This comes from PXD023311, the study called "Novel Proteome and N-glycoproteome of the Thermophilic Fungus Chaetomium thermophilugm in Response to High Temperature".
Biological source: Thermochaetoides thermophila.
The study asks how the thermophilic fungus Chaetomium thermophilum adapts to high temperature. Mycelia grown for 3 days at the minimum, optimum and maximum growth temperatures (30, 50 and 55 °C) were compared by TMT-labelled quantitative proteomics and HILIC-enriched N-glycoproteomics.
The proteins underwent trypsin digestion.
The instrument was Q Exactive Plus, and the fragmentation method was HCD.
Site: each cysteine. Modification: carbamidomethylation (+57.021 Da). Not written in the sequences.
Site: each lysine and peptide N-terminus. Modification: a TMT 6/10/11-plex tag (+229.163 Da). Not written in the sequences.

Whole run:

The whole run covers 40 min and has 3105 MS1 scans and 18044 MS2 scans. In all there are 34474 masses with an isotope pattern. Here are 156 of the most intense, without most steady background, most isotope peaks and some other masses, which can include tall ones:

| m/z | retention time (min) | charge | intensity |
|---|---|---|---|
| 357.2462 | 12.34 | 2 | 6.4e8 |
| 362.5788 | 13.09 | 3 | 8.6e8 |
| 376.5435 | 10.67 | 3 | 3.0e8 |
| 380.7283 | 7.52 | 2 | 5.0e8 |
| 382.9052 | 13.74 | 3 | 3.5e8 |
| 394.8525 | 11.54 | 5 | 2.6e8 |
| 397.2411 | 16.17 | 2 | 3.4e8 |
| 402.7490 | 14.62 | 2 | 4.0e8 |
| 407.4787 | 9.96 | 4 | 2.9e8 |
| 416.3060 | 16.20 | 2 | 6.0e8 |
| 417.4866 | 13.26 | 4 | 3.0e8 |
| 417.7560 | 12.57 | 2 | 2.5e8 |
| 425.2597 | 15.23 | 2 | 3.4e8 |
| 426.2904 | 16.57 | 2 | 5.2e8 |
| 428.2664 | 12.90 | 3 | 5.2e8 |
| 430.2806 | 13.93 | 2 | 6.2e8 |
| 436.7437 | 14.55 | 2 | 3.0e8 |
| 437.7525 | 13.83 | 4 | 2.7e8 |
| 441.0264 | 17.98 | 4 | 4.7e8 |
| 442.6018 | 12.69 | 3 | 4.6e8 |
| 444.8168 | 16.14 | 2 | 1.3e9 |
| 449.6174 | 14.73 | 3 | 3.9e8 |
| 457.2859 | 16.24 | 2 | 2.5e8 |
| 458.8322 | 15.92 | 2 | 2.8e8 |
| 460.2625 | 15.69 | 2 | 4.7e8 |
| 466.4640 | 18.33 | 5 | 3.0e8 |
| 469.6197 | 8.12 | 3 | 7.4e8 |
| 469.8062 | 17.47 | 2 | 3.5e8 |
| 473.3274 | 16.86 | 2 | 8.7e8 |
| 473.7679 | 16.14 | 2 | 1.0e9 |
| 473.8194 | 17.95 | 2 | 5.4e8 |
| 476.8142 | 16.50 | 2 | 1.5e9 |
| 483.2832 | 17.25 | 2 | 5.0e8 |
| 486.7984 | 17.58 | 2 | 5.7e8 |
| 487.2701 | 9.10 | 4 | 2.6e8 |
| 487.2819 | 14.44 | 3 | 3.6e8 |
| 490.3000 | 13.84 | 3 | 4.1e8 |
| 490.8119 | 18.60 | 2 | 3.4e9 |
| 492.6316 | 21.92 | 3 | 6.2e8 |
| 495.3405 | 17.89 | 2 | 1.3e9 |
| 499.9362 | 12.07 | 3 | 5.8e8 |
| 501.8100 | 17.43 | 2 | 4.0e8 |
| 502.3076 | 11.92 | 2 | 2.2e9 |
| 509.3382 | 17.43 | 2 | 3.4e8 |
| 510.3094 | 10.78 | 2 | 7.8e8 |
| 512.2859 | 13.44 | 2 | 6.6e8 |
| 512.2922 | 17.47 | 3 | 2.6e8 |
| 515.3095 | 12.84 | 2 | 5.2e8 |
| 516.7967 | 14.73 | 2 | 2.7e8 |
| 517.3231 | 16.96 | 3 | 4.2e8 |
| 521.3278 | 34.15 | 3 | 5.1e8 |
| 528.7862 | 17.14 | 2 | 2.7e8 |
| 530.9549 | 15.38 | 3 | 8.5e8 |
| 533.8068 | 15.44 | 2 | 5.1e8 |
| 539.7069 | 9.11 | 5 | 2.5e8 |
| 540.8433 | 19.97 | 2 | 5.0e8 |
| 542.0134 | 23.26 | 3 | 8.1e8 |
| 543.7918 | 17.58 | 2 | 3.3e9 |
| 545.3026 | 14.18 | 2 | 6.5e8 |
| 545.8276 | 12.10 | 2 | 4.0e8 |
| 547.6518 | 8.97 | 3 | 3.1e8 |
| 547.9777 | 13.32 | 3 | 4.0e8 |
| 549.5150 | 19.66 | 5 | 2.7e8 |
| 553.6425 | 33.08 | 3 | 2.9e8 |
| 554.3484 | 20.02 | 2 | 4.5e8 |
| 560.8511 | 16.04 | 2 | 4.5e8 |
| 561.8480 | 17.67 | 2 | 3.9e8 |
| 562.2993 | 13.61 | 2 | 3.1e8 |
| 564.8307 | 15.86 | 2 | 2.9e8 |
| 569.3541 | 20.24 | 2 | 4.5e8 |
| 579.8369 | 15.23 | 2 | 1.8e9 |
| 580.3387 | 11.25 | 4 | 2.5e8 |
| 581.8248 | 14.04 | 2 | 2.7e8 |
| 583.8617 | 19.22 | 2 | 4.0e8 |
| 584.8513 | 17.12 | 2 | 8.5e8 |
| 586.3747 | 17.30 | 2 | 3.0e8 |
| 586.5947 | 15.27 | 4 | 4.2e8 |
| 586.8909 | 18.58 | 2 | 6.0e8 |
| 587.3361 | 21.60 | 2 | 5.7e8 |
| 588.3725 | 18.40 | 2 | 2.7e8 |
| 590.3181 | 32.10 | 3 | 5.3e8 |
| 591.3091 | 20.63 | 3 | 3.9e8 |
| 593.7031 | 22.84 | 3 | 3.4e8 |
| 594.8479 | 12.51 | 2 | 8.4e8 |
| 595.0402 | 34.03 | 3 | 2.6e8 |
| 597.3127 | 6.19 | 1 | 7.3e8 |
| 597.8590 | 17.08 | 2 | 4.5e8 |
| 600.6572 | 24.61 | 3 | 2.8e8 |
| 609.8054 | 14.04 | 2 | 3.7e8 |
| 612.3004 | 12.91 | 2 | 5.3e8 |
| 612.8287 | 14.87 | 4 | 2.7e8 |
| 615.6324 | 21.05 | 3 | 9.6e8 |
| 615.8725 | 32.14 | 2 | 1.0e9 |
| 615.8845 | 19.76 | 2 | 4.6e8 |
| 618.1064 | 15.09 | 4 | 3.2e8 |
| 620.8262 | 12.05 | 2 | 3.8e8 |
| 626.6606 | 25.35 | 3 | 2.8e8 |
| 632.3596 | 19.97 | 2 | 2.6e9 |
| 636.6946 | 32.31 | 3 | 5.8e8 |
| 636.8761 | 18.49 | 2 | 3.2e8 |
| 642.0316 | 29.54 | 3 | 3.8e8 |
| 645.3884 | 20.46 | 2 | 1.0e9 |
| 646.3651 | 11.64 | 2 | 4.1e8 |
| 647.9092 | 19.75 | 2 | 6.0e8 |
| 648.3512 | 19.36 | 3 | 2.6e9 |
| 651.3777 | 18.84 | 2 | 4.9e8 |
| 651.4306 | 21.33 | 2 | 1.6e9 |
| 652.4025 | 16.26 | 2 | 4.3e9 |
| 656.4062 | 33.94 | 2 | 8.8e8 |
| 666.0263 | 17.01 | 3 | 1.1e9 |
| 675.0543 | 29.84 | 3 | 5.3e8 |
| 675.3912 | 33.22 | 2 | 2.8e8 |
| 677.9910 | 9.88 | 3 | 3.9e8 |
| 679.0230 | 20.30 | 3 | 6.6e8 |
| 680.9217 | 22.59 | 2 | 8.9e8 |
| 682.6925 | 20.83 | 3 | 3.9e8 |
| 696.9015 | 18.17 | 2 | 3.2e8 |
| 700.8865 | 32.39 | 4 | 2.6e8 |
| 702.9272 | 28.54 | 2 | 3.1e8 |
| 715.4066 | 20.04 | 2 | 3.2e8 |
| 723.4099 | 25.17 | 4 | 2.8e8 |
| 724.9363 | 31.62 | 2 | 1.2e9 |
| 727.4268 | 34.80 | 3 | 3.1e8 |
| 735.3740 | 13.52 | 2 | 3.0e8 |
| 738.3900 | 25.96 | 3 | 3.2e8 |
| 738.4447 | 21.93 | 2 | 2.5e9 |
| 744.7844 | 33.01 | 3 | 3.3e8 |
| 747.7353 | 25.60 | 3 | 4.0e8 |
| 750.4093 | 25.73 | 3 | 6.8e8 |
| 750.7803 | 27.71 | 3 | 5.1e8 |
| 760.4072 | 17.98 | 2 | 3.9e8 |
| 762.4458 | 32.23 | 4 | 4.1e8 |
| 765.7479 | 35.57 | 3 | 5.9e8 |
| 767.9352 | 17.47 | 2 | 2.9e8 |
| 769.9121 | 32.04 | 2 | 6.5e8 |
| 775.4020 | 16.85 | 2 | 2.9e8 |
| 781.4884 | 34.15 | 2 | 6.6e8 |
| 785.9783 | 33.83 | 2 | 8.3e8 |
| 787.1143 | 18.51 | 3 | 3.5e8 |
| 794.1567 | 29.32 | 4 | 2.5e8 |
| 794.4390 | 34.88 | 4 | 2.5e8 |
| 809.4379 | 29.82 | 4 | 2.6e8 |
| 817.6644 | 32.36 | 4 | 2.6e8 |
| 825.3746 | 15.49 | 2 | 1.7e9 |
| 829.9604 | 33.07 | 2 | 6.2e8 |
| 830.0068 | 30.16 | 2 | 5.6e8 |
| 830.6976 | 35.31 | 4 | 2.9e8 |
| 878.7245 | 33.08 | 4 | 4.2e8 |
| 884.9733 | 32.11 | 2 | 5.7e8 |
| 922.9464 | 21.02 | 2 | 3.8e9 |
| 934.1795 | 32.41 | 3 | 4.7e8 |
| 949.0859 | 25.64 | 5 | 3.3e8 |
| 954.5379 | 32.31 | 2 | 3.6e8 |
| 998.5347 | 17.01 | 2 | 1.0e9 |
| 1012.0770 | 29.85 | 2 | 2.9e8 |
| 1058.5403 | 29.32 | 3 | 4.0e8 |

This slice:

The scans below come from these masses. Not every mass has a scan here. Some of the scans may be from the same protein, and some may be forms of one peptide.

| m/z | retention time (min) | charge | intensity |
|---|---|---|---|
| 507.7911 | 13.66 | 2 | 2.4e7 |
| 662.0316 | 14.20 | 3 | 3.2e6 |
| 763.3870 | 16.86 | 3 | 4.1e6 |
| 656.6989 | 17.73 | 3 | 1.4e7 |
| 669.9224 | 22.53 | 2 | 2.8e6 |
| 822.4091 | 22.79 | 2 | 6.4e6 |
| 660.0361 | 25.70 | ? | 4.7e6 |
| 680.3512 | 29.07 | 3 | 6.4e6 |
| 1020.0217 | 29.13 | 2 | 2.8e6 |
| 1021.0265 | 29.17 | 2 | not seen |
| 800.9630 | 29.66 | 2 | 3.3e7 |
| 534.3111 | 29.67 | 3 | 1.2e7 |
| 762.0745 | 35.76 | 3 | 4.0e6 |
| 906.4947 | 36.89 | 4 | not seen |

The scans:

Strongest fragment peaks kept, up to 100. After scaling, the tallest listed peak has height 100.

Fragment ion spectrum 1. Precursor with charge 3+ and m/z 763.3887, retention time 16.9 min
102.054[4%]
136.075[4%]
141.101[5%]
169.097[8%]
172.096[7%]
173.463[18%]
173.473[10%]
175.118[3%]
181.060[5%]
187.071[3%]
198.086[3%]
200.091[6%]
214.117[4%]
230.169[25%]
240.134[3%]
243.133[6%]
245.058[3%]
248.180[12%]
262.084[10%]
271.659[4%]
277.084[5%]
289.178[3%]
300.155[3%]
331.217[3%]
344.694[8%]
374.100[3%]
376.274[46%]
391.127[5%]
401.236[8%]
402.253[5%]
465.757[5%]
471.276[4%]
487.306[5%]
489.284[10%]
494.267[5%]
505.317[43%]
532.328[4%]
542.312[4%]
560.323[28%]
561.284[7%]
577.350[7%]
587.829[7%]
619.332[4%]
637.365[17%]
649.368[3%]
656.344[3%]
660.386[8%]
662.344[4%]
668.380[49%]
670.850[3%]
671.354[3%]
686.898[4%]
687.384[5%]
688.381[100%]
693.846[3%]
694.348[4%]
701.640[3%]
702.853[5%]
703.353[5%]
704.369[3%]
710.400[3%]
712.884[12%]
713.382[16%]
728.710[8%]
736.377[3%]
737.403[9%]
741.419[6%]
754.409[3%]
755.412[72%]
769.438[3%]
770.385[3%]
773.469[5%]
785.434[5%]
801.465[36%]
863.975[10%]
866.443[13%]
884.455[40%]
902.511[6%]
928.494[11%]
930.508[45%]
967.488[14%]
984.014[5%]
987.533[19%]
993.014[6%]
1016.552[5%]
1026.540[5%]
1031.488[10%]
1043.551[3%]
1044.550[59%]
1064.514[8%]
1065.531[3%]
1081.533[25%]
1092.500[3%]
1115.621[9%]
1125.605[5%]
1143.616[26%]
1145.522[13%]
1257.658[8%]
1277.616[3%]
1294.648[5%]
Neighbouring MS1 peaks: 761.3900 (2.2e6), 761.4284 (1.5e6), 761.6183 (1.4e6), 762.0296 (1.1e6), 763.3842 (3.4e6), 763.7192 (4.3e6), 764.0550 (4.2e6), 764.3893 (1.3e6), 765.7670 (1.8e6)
Leading candidate: TASAQLEGGVNM[+15.9949]ESYEK
Assignment confidence: 0.99
Runners-up: none
Marked peaks: 688.381 [b5]; 755.412 [y4]; 1044.550 [b9]; 668.380 [y3]; 376.274 [y1]; 930.508 [b7]; 505.317 [y2]; 884.455 [y5]; 801.465 [b6]; 560.323 [b4]; 1143.616 [b10]; 1081.533 [y7-64]; 230.169 [intact tag]; 987.533 [b8]; 967.488 [y6-64]; 866.443 [y5-18]; 1145.522 [y7]; 489.284 [b3]; 262.084 [int. NM[+15.9949]]; 1031.488 [y6]; 1115.621 [a10]; 737.403 [y4-18]; 1257.658 [b11]; 660.386 [a5]; 902.511 [a7]; 243.133 [int. LE]; 1294.648 [y10-64]; 773.469 [a6]; 402.253 [b2]; 1026.540 [b9-18]; 1125.605 [b10-18]; 391.127 [int. NM[+15.9949]E]; 487.306 [y2-18]; 277.084 [int. M[+15.9949]E]; 1016.552 [a9]; 214.117 [int. VN]; 471.276 [b3-18]; 542.312 [b4-18]; 532.328 [a4]; 102.054 [immonium E]; 136.075 [immonium Y]; 331.217 [b1]; 671.354 [b5-17]; 187.071 [int. EG]; 300.155 [int. LEG]

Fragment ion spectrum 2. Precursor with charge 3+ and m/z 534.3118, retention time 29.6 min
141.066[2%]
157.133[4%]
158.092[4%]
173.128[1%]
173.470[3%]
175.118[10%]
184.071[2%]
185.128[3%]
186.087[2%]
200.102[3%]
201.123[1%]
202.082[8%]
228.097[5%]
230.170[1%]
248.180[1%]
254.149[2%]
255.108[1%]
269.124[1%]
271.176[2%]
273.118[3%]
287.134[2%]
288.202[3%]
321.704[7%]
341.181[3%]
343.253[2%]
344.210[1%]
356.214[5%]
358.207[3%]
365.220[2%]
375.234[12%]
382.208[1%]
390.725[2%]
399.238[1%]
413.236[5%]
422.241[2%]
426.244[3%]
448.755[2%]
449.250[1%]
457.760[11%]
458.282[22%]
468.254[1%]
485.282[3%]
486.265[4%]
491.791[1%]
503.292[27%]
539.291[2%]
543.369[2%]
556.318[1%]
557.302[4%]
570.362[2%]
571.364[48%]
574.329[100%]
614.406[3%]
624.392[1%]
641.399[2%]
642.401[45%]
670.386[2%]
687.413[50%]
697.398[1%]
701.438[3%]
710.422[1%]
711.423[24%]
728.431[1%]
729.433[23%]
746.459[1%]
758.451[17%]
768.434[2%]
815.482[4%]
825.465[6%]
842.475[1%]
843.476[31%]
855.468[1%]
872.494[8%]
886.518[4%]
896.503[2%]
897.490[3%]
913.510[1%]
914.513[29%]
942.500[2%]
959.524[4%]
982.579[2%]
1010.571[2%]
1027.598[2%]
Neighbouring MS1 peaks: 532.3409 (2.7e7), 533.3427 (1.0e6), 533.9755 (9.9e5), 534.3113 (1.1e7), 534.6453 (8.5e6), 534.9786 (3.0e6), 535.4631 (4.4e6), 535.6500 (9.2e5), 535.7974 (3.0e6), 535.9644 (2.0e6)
Leading candidate: LDLASNALAQSLR
Assignment confidence: 0.99
Runners-up: none
Marked peaks: 574.329 [y5]; 687.413 [y6]; 571.364 [b3]; 642.401 [b4]; 843.476 [b6]; 914.513 [b7]; 503.292 [y4]; 711.423 [b5-18]; 729.433 [b5]; 458.282 [b2]; 758.451 [y7]; 375.234 [y3]; 175.118 [y1]; 202.082 [int. SN]; 872.494 [y8]; 825.465 [b6-18]; 959.524 [y9]; 886.518 [a7]; 486.265 [y4-17]; 557.302 [y5-17]; 158.092 [y1-17]; 157.133 [int. LA-28]; 815.482 [a6]; 614.406 [a4]; 358.207 [y3-17]; 897.490 [b7-17]; 701.438 [a5]; 185.128 [int. LA]; 273.118 [int. ASN]; 288.202 [y2]; 200.102 [int. AQ]; 485.282 [y4-18]; 942.500 [y9-17]; 343.253 [b1]; 543.369 [a3]; 271.176 [y2-17]; 896.503 [b7-18]; 184.071 [int. SN-18]; 670.386 [y6-17]; 186.087 [int. NA]; 1027.598 [b8]; 287.134 [int. AQS]; 1010.571 [b8-17]; 201.123 [int. SL]; 230.170 [intact tag]; 255.108 [int. ASN-18]; 556.318 [y5-18]; 269.124 [int. AQS-18]; 855.468 [y8-17]; 173.128 [int. SL-28]; 624.392 [b4-18]; 344.210 [y6(2+)]

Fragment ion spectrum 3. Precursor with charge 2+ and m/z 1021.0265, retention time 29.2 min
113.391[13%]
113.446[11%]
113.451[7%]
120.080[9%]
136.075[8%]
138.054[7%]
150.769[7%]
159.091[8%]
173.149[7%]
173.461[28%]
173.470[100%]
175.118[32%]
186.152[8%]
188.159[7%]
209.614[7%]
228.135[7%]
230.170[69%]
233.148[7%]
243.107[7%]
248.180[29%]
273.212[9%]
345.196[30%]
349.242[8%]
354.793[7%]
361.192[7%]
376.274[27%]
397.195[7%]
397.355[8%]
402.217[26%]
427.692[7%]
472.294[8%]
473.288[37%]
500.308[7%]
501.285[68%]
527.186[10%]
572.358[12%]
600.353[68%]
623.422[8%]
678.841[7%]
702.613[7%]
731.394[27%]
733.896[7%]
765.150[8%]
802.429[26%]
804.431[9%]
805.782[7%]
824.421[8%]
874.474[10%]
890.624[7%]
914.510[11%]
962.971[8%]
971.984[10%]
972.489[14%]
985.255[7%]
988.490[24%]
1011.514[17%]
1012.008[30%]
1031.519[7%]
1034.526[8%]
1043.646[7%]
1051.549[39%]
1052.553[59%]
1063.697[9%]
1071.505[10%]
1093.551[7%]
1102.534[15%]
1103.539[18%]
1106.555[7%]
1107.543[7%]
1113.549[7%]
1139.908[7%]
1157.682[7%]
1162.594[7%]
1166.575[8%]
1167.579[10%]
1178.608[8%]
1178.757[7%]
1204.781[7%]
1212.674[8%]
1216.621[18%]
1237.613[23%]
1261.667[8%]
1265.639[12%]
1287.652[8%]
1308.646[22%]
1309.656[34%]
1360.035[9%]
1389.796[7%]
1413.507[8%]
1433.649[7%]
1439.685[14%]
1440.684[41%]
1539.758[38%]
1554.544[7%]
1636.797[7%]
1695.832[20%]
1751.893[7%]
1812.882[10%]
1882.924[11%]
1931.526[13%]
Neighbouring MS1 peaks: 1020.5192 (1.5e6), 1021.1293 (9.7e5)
Leading candidate: DGVVMAADNLASYGSLAR with an M+2 precursor
Assignment confidence: 0.99
Runners-up: none
Marked peaks: 230.170 [intact tag]; 600.353 [b4]; 501.285 [b3]; 1052.553 [y10 13C]; 1440.684 [y14 13C]; 1051.549 [y10]; 473.288 [a3]; 1309.656 [y13 13C]; 175.118 [y1]; 345.196 [b1]; 1012.008 [parent-17(2+) 13C]; 731.394 [b5]; 802.429 [b6]; 402.217 [b2]; 988.490 [b8]; 1237.613 [y12]; 1308.646 [y13]; 1103.539 [b9 13C]; 1011.514 [parent-17(2+)]; 1102.534 [b9]; 1439.685 [y14]; 572.358 [a4]; 1167.579 [y11 13C]; 824.421 [y8]; 1166.575 [y11]; 1034.526 [y10-17]; 136.075 [immonium Y]

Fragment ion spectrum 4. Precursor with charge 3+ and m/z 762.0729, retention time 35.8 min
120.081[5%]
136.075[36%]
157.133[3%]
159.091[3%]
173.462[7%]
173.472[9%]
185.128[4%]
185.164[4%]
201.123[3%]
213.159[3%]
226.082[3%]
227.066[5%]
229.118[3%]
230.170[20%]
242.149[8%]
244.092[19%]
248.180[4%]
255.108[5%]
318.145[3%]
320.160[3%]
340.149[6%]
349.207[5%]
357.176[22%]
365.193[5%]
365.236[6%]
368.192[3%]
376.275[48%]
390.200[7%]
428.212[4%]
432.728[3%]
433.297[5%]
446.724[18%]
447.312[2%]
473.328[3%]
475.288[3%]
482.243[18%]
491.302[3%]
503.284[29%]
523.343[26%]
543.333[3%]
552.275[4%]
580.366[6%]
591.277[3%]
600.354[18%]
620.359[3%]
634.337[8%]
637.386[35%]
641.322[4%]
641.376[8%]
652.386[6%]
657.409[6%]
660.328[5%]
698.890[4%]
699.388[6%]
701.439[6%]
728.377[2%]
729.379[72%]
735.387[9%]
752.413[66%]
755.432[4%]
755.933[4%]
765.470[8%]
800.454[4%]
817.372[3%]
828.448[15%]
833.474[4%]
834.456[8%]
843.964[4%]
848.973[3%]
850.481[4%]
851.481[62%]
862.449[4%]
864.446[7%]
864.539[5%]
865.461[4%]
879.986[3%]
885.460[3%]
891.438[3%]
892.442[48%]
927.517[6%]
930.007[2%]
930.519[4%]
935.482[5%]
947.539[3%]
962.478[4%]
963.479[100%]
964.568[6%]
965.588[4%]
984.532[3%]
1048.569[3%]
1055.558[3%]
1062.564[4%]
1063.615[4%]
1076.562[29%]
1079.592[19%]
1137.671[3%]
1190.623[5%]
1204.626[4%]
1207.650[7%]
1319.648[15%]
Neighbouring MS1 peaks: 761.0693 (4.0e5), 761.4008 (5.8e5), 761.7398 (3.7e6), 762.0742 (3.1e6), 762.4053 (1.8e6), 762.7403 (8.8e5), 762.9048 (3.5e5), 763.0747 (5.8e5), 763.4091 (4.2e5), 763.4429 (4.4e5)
Leading candidate: CLPEYALQDIVDNFK with an M+1 precursor
Assignment confidence: 0.99
Runners-up: none
Marked peaks: 963.479 [b6]; 729.379 [b4]; 752.413 [y4]; 851.481 [y5]; 892.442 [b5]; 376.275 [y1]; 136.075 [immonium Y]; 637.386 [y3]; 503.284 [b2]; 1076.562 [b7]; 523.343 [y2]; 357.176 [int. LQD]; 230.170 [intact tag]; 1079.592 [y7]; 244.092 [int. QD]; 1319.648 [b9]; 735.387 [y4-17]; 242.149 [int. LQ]; 834.456 [y5-17]; 864.446 [a5]; 390.200 [b1]; 1207.650 [y8]; 964.568 [y6]; 120.081 [immonium F]; 935.482 [a6]; 1190.623 [y8-17]; 428.212 [int. ALQD]; 185.164 [int. IV-28]; 1062.564 [y7-17]; 833.474 [y5-18]; 185.128 [int. AL]; 1204.626 [b8]; 475.288 [a2]; 1048.569 [a7]; 620.359 [y3-17]; 229.118 [int. DI]; 213.159 [int. IV]; 157.133 [int. AL-28]; 201.123 [int. DI-28]; 947.539 [y6-17]

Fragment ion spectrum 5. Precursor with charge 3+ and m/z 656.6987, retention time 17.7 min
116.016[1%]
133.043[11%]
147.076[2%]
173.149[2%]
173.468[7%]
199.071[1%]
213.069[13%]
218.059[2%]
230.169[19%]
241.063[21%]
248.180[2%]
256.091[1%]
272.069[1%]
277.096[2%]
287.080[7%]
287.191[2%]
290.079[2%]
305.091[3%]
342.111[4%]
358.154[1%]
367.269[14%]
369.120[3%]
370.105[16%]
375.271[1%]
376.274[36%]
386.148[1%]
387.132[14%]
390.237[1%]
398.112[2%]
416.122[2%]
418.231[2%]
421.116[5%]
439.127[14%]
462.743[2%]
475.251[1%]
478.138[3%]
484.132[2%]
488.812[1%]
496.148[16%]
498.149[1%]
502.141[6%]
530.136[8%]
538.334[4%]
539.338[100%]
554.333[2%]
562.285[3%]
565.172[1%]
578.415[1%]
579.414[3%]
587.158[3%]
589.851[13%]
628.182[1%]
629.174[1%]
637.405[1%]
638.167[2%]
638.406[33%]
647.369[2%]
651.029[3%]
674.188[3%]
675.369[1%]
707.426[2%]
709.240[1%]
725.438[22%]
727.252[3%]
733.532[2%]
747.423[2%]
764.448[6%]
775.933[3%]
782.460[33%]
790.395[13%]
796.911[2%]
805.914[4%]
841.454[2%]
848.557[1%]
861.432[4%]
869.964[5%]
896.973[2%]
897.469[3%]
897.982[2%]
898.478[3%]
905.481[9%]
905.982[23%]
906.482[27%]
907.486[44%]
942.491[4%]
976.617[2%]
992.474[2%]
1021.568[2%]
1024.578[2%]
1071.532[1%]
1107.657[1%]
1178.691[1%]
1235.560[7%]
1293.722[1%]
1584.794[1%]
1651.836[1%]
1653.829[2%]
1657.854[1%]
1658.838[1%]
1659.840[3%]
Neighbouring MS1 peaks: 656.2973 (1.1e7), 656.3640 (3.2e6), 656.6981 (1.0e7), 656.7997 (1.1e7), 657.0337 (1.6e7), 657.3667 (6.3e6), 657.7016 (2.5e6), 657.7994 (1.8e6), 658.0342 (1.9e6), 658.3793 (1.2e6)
Leading candidate: GMGSIDAMQDKK
Assignment confidence: 0.99
Runners-up: none
Marked peaks: 376.274 [y1]; 230.169 [intact tag]; 367.269 [y2(2+)]; 589.851 [y6(2+)]; 790.395 [b6]; 1235.560 [b10]; 861.432 [b7]; 651.029 [parent-17(3+)]; 562.285 [b4]; 775.933 [y10(2+)]; 287.191 [b1]; 841.454 [y11(2+)]; 796.911 [b11(2+)]; 733.532 [y2]; 647.369 [y7(2+)]; 554.333 [y5(2+)]; 418.231 [b2]; 976.617 [y4]; 747.423 [y9(2+)]; 992.474 [b8]; 390.237 [a2]; 675.369 [b5]; 488.812 [y4(2+)]; 848.557 [y3]; 475.251 [b3]; 1107.657 [y5]; 1293.722 [y7]; 1178.691 [y6]

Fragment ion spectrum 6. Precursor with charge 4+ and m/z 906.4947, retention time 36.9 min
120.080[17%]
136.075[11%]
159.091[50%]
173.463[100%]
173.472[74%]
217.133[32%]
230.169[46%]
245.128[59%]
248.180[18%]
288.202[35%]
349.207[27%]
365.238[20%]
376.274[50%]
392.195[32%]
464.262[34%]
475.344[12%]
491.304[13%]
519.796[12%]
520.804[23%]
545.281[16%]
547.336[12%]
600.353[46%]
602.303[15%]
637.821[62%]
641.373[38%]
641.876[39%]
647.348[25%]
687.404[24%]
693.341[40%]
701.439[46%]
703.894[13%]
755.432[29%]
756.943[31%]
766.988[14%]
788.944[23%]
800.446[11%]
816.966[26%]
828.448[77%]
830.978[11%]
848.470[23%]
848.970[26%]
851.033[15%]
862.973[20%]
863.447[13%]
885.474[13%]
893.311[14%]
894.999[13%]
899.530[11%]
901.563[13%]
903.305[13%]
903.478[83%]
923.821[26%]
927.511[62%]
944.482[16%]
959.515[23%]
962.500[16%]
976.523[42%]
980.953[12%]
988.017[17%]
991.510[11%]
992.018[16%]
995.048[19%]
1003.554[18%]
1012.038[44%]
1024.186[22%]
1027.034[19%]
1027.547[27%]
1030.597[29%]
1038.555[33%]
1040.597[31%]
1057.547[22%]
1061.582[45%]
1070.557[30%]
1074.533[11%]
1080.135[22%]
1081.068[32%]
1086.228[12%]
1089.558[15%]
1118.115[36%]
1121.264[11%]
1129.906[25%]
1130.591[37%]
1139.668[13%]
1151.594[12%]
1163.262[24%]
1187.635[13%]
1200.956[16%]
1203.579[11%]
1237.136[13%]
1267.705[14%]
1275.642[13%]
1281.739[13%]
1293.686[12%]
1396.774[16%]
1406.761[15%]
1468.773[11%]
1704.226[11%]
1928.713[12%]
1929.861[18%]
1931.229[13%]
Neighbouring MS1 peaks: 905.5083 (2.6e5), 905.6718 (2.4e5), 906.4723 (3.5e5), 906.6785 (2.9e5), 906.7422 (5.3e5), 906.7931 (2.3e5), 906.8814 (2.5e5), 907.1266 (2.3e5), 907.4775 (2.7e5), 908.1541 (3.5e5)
Leading candidate: NSFDPLWNAILVAGFDSQGKPFLGSVDLR with an M+1 precursor
Assignment confidence: 0.90
Runners-up: none
Marked peaks: 903.478 [b6]; 159.091 [immonium W]; 230.169 [intact tag]; 1061.582 [y18(2+)]; 1012.038 [y17(2+)]; 976.523 [y16(2+)]; 693.341 [b4]; 1118.115 [y19(2+)]; 288.202 [y2]; 816.966 [y13(2+)]; 1003.554 [y9]; 120.080 [immonium F]; 1089.558 [b7]; 885.474 [b6-18]; 1203.579 [b8]

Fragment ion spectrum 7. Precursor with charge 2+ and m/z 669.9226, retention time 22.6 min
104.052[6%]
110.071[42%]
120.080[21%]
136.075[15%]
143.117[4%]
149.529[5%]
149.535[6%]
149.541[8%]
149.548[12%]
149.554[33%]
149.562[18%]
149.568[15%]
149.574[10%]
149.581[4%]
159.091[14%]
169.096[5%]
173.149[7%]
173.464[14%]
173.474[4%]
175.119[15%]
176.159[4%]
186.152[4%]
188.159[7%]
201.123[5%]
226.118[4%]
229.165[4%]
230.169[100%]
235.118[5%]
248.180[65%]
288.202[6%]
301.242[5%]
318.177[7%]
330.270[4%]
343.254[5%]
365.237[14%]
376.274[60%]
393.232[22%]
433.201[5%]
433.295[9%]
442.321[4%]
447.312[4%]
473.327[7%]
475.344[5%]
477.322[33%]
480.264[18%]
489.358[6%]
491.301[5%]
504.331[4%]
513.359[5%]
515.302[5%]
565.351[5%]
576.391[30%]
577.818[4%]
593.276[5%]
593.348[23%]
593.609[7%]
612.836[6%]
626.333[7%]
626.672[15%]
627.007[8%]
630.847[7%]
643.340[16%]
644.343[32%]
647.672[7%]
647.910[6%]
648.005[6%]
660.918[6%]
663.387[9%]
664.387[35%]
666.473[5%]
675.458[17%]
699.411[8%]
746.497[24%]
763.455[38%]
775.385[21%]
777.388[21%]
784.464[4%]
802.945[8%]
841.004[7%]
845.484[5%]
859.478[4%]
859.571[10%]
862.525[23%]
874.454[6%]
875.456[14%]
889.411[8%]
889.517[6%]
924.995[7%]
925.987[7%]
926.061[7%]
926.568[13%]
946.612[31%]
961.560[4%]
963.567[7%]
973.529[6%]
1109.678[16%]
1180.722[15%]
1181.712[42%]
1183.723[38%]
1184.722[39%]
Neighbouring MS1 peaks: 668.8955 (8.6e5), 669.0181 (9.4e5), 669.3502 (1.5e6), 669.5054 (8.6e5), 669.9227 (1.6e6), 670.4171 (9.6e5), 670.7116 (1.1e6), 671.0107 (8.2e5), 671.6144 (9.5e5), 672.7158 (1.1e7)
Leading candidate: YSLAVVTK
Assignment confidence: 0.99
Runners-up: none
Marked peaks: 230.169 [intact tag]; 376.274 [y1]; 763.455 [b5]; 664.387 [b4]; 477.322 [y2]; 946.612 [y7]; 576.391 [y3]; 746.497 [y5]; 593.348 [b3]; 862.525 [b6]; 393.232 [b1]; 480.264 [b2]; 675.458 [y4]; 136.075 [immonium Y]; 365.237 [a1]; 859.571 [y6]; 963.567 [b7]; 660.918 [parent-18(2+)]; 565.351 [a3]

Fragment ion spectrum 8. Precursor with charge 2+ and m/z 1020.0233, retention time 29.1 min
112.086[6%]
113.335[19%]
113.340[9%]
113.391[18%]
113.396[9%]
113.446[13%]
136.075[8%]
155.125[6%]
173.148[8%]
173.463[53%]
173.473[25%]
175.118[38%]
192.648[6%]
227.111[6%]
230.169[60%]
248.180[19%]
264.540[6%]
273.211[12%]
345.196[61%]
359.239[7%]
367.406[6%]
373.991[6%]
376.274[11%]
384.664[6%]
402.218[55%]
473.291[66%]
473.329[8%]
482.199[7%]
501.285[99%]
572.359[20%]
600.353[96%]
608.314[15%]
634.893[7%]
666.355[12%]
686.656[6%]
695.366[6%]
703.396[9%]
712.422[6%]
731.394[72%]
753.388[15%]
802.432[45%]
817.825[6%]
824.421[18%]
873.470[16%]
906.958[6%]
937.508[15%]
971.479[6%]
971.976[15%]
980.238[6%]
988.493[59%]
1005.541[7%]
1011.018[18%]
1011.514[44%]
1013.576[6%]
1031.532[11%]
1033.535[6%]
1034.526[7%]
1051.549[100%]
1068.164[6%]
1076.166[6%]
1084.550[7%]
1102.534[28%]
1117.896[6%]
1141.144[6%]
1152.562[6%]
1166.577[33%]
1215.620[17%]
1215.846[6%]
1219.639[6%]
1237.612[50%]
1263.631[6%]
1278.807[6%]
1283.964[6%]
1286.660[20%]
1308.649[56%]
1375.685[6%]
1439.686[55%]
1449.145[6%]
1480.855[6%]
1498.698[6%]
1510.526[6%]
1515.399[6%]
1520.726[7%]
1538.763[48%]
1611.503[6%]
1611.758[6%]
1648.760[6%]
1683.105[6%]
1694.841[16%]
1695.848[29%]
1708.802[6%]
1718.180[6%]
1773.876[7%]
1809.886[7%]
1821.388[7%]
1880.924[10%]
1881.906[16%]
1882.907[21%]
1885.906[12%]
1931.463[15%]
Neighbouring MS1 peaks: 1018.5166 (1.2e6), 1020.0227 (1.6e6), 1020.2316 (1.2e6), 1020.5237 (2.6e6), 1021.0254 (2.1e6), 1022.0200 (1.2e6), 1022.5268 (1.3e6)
Leading candidate: DGVVMAADNLASYGSLAR
Assignment confidence: 0.99
Runners-up: none
Marked peaks: 1051.549 [y10]; 501.285 [b3]; 600.353 [b4]; 731.394 [b5]; 473.291 [a3]; 345.196 [b1]; 230.169 [intact tag]; 988.493 [b8]; 1308.649 [y13]; 1439.686 [y14]; 402.218 [b2]; 1237.612 [y12]; 1538.763 [y15]; 802.432 [b6]; 1011.514 [parent-17(2+)]; 175.118 [y1]; 1166.577 [y11]; 1695.848 [y17 13C]; 1102.534 [b9]; 572.359 [a4]; 1286.660 [b11]; 824.421 [y8]; 1011.018 [parent-18(2+)]; 1215.620 [b10]; 873.470 [b7]; 1694.841 [y17]; 937.508 [y9]; 753.388 [y7]; 666.355 [y6]; 703.396 [a5]; 136.075 [immonium Y]; 359.239 [y3]; 1034.526 [y10-17]; 112.086 [immonium R-17]; 1033.535 [y10-18]

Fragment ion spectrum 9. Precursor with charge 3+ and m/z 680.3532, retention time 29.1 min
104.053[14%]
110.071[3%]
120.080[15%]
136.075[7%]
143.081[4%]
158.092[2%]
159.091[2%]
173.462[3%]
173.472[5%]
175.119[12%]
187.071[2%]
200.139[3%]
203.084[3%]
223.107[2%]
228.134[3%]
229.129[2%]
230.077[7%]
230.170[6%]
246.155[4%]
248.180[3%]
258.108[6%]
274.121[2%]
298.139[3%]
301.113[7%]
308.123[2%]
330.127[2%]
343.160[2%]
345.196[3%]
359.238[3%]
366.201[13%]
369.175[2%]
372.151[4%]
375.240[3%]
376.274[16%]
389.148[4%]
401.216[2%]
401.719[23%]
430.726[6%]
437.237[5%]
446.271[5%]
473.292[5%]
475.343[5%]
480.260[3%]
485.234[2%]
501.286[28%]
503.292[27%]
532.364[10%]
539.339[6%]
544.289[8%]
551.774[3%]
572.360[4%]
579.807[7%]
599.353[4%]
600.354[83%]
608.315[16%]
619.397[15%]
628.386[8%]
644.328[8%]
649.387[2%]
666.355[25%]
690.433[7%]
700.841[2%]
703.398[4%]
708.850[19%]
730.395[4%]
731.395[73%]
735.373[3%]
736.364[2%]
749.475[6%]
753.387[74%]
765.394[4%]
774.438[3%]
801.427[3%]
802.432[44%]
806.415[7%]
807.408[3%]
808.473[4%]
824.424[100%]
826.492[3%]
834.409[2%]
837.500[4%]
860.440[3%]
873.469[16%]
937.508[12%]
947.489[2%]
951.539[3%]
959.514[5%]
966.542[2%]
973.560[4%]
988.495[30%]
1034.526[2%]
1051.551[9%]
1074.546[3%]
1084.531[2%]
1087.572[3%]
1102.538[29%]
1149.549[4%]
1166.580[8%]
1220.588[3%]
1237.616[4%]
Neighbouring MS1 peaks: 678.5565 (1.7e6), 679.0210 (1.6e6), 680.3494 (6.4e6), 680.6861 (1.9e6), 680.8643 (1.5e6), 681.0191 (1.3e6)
The same neutral mass as scan 8, in a different charge state and at about the same time. Recurring here: scan 8's y3, y6, y7, y8, y9, y10, y11 and y12.
Leading candidate: DGVVMAADNLASYGSLAR
Assignment confidence: 0.99
Runners-up: none
Marked peaks: 824.424 [y8]; 600.354 [b4]; 753.387 [y7]; 731.395 [b5]; 802.432 [b6]; 988.495 [b8]; 1102.538 [b9]; 501.286 [b3]; 503.292 [y5]; 666.355 [y6]; 873.469 [b7]; 104.053 [immonium M]; 937.508 [y9]; 175.119 [y1]; 1051.551 [y10]; 1166.580 [y11]; 230.077 [int. DN]; 806.415 [y8-18]; 136.075 [immonium Y]; 301.113 [int. ADN]; 258.108 [int. AAD]; 230.170 [intact tag]; 446.271 [y4]; 473.292 [a3]; 1149.549 [y11-17]; 389.148 [int. MAAD]; 1237.616 [y12]; 703.398 [a5]; 246.155 [y2]; 572.360 [a4]; 143.081 [int. AA]; 372.151 [int. AADN]; 1074.546 [a9]; 200.139 [int. NL-28]; 203.084 [int. MA]; 359.238 [y3]; 1220.588 [y12-17]; 735.373 [y7-18]; 345.196 [b1]; 774.438 [a6]; 228.134 [int. NL]; 229.129 [y2-17]; 274.121 [int. MAA]; 1084.531 [b9-18]; 736.364 [y7-17]; 187.071 [int. AD]; 1034.526 [y10-17]; 343.160 [int. DNL]; 158.092 [y1-17]; 308.123 [int. SYG]

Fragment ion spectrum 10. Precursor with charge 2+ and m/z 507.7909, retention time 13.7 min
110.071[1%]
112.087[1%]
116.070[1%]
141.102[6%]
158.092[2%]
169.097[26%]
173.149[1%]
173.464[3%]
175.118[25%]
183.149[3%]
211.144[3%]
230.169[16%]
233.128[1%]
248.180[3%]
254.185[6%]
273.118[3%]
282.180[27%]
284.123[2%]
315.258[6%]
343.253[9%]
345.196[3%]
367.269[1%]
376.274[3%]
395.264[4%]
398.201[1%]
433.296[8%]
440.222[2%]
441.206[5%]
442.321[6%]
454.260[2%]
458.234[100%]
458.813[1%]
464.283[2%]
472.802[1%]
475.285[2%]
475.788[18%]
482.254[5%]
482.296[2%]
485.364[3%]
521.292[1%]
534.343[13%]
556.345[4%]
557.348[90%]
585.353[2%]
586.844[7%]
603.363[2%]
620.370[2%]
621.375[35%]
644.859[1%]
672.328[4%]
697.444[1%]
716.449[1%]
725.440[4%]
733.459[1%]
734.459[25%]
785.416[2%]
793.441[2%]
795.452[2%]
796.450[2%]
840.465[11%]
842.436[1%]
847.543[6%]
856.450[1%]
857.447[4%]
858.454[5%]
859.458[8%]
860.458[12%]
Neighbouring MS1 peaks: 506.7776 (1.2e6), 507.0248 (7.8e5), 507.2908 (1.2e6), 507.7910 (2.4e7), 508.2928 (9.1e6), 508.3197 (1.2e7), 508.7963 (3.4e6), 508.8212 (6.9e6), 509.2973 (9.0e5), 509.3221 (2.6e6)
Leading candidate: IVDPADR
Assignment confidence: 0.98
Runners-up: none
Marked peaks: 458.234 [y4]; 557.348 [b3]; 169.097 [int. PA]; 175.118 [y1]; 230.169 [intact tag]; 840.465 [b6]; 343.253 [b1]; 315.258 [a1]; 442.321 [b2]; 141.102 [int. PA-28]; 441.206 [y4-17]; 672.328 [y6]; 725.440 [b5]; 273.118 [y2-17]; 440.222 [y4-18]; 158.092 [y1-17]; 284.123 [int. DPA]; 112.087 [immonium R-17]; 697.444 [a5]

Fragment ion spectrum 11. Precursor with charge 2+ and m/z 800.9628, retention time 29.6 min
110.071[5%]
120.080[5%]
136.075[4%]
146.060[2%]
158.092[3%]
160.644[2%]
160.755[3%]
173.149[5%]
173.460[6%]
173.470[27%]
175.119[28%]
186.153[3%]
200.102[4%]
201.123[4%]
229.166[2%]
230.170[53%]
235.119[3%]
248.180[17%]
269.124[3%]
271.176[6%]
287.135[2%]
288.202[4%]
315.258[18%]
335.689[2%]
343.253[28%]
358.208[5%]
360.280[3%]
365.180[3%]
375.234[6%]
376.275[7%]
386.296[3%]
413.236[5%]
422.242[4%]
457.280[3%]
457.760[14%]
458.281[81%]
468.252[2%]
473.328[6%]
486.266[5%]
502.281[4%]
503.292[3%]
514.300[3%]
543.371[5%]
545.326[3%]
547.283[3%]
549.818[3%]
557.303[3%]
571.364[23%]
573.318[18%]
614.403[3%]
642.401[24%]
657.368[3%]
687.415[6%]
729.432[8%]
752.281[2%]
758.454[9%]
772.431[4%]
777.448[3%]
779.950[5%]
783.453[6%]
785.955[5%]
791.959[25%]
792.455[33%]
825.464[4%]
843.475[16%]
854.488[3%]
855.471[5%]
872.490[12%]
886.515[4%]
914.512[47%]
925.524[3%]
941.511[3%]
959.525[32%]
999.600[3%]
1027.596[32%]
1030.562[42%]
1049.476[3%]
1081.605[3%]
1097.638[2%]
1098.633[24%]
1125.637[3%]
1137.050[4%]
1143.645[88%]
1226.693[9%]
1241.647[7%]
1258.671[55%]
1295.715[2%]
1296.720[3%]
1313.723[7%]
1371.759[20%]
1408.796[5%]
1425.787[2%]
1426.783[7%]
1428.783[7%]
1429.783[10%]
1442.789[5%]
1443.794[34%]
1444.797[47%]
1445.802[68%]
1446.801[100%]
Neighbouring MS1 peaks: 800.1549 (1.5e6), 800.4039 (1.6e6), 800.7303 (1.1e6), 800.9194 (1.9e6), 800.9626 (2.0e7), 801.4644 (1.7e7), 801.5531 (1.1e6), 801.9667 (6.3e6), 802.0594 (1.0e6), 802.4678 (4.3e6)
The same neutral mass as scan 2, at another charge and at about the same time. Shared peaks include scan 2's y1, y2, y3, y4, y6, y7, y8 and y9.
Leading candidate: LDLASNALAQSLR
Assignment confidence: 0.99
Runners-up: none
Marked peaks: 1143.645 [y11]; 458.281 [b2]; 1258.671 [y12]; 230.170 [intact tag]; 914.512 [b7]; 1030.562 [y10]; 792.455 [parent-17(2+)]; 959.525 [y9]; 1027.596 [b8]; 175.119 [y1]; 343.253 [b1]; 791.959 [parent-18(2+)]; 642.401 [b4]; 1098.633 [b9]; 571.364 [b3]; 315.258 [a1]; 843.475 [b6]; 872.490 [y8]; 1226.693 [b10]; 758.454 [y7]; 729.432 [b5]; 1313.723 [b11]; 1241.647 [y12-17]; 687.415 [y6]; 375.234 [y3]; 271.176 [y2-17]; 486.266 [y4-17]; 855.471 [y8-17]; 543.371 [a3]; 358.208 [y3-17]; 1408.796 [b12-18]; 886.515 [a7]; 201.123 [int. SL]; 288.202 [y2]; 825.464 [b6-18]; 200.102 [int. AQ]; 503.292 [y4]; 999.600 [a8]; 854.488 [y8-18]; 158.092 [y1-17]; 269.124 [int. AQS-18]; 557.303 [y5-17]; 941.511 [y9-18]; 1296.720 [b11-18 13C]; 1081.605 [b9-17]; 614.403 [a4]; 1125.637 [y11-18]; 1295.715 [b11-18]; 287.135 [int. AQS]

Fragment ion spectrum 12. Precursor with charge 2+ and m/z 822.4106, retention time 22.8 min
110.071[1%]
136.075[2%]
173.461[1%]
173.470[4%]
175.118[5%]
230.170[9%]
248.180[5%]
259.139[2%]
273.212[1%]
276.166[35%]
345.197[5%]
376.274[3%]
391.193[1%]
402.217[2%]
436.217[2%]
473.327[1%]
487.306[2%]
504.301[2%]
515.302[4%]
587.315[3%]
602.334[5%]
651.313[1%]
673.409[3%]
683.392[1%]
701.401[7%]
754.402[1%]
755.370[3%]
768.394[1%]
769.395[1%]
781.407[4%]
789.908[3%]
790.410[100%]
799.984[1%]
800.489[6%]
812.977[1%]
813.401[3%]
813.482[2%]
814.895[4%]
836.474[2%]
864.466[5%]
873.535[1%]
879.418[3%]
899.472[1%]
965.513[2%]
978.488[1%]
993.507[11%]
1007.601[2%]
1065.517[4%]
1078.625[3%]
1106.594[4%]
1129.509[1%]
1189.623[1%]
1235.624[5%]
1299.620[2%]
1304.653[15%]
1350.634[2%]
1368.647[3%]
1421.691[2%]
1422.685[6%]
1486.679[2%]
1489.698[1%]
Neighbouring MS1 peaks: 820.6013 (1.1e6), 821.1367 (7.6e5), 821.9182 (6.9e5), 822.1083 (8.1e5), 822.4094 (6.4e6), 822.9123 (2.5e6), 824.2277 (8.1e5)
Leading candidate: DGLSVYELM[+15.9949]DTR
Assignment confidence: 0.99
Runners-up: none
Marked peaks: 790.410 [parent-64(2+)]; 276.166 [y2]; 1304.653 [b10-64]; 993.507 [b7]; 230.170 [intact tag]; 701.401 [b5]; 864.466 [b6]; 345.197 [b1]; 602.334 [b4]; 175.118 [y1]; 1235.624 [b9-18]; 1106.594 [b8]; 515.302 [b3]; 1065.517 [y9-64]; 879.418 [y7-64]; 1368.647 [b10]; 587.315 [y5-64]; 673.409 [a5]; 813.401 [parent-18(2+)]; 487.306 [a3]; 402.217 [b2]; 965.513 [a7]; 836.474 [a6]; 259.139 [y2-17]; 136.075 [immonium Y]; 1350.634 [b10-18]; 1299.620 [y11]; 1129.509 [y9]; 651.313 [y5]; 978.488 [y8-64]; 683.392 [b5-18]; 1189.623 [b9-64]; 391.193 [y3]

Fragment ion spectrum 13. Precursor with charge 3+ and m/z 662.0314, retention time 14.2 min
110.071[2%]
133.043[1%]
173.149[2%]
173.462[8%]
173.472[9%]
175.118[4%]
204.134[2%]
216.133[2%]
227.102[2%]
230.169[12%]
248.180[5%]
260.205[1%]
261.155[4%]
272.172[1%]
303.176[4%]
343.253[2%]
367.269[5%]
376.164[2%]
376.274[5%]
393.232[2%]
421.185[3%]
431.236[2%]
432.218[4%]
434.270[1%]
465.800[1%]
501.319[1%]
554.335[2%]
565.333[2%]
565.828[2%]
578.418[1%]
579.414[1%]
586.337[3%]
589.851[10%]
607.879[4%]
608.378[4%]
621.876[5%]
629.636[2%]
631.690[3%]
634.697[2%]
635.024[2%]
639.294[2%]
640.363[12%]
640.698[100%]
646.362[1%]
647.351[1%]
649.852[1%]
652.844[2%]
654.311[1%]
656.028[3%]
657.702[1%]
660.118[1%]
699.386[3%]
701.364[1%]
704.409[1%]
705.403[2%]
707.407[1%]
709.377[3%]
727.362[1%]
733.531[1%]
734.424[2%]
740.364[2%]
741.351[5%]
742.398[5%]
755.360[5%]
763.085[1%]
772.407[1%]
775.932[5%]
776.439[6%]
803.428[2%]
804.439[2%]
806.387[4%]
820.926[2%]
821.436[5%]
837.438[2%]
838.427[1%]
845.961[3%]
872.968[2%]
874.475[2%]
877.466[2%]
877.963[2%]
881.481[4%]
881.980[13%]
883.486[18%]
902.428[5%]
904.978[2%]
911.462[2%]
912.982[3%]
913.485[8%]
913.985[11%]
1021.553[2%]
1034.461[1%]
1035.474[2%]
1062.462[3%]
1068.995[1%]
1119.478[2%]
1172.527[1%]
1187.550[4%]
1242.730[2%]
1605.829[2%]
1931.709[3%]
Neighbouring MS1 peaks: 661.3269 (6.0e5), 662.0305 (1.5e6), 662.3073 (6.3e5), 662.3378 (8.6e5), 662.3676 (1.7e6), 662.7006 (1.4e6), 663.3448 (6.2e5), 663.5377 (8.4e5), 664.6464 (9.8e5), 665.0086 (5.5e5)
Relative to scan 5, the neutral mass is about 16.00 Da heavier. Shared peaks include that scan's y1, y2, y2(2+), y5(2+), y6(2+) and y10(2+). Shifted by that mass: scan 5's b6 to 806.387.
Leading candidate: GM[+15.9949]GSIDAMQDKK
Assignment confidence: 0.90
Runners-up: none
Marked peaks: 640.698 [parent-64(3+)]; 230.169 [intact tag]; 589.851 [y6(2+)]; 776.439 [y10(2+) 13C]; 367.269 [y2(2+)]; 775.932 [y10(2+)]; 376.274 [y1]; 1187.550 [b10-64]; 806.387 [b6]; 656.028 [parent-18(3+)]; 554.335 [y5(2+)]; 733.531 [y2]

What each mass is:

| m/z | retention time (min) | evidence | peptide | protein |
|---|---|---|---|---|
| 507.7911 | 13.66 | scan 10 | IVDPADR | Long-chain fatty-acid-CoA ligase-like protein (G0S1U5) |
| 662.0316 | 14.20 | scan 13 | GM[+15.9949]GSIDAMQDKK | Inosine-5'-monophosphate dehydrogenase (G0SF13) |
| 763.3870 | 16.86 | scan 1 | TASAQLEGGVNM[+15.9949]ESYEK | Inosine-5'-monophosphate dehydrogenase (G0SF13) |
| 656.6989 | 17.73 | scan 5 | GMGSIDAMQDKK | Inosine-5'-monophosphate dehydrogenase (G0SF13) |
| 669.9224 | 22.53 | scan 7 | YSLAVVTK | Proteasome subunit beta (G0RZP8) |
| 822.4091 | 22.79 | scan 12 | DGLSVYELM[+15.9949]DTR | Inosine-5'-monophosphate dehydrogenase (G0SF13) |
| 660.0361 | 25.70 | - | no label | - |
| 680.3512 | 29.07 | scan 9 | DGVVMAADNLASYGSLAR | Proteasome subunit beta (G0RZP8) |
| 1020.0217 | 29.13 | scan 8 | DGVVMAADNLASYGSLAR | Proteasome subunit beta (G0RZP8) |
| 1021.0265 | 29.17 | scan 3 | DGVVMAADNLASYGSLAR with an M+2 precursor | Proteasome subunit beta (G0RZP8) |
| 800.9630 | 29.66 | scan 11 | LDLASNALAQSLR | Long-chain fatty-acid-CoA ligase-like protein (G0S1U5) |
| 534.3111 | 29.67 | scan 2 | LDLASNALAQSLR | Long-chain fatty-acid-CoA ligase-like protein (G0S1U5) |
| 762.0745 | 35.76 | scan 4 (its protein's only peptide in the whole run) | CLPEYALQDIVDNFK with an M+1 precursor | Putative ubiquitin fusion degradation protein (G0RZ35) (rests on one peptide) |
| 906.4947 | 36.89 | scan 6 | NSFDPLWNAILVAGFDSQGKPFLGSVDLR with an M+1 precursor | Proteasome subunit beta (G0RZP8) |

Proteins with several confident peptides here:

- Scans 1, 5, 12 and 13: 3 peptides of Inosine-5'-monophosphate dehydrogenase (CTHT_0060430, G0SF13, Chaetomium thermophilum). These scans cover residues 33-44, 430-441 and 523-539 of its 543 residues.
- Scans 2, 10 and 11: 2 peptides of Long-chain fatty-acid-CoA ligase-like protein (CTHT_0014850, G0S1U5, Chaetomium thermophilum). These scans cover residues 120-132 and 483-489 of its 681 residues.
- Scans 3, 6, 7, 8 and 9: 3 peptides of Proteasome subunit beta (CTHT_0003730, G0RZP8, Chaetomium thermophilum). These scans cover residues 50-67, 141-169 and 231-238 of its 285 residues.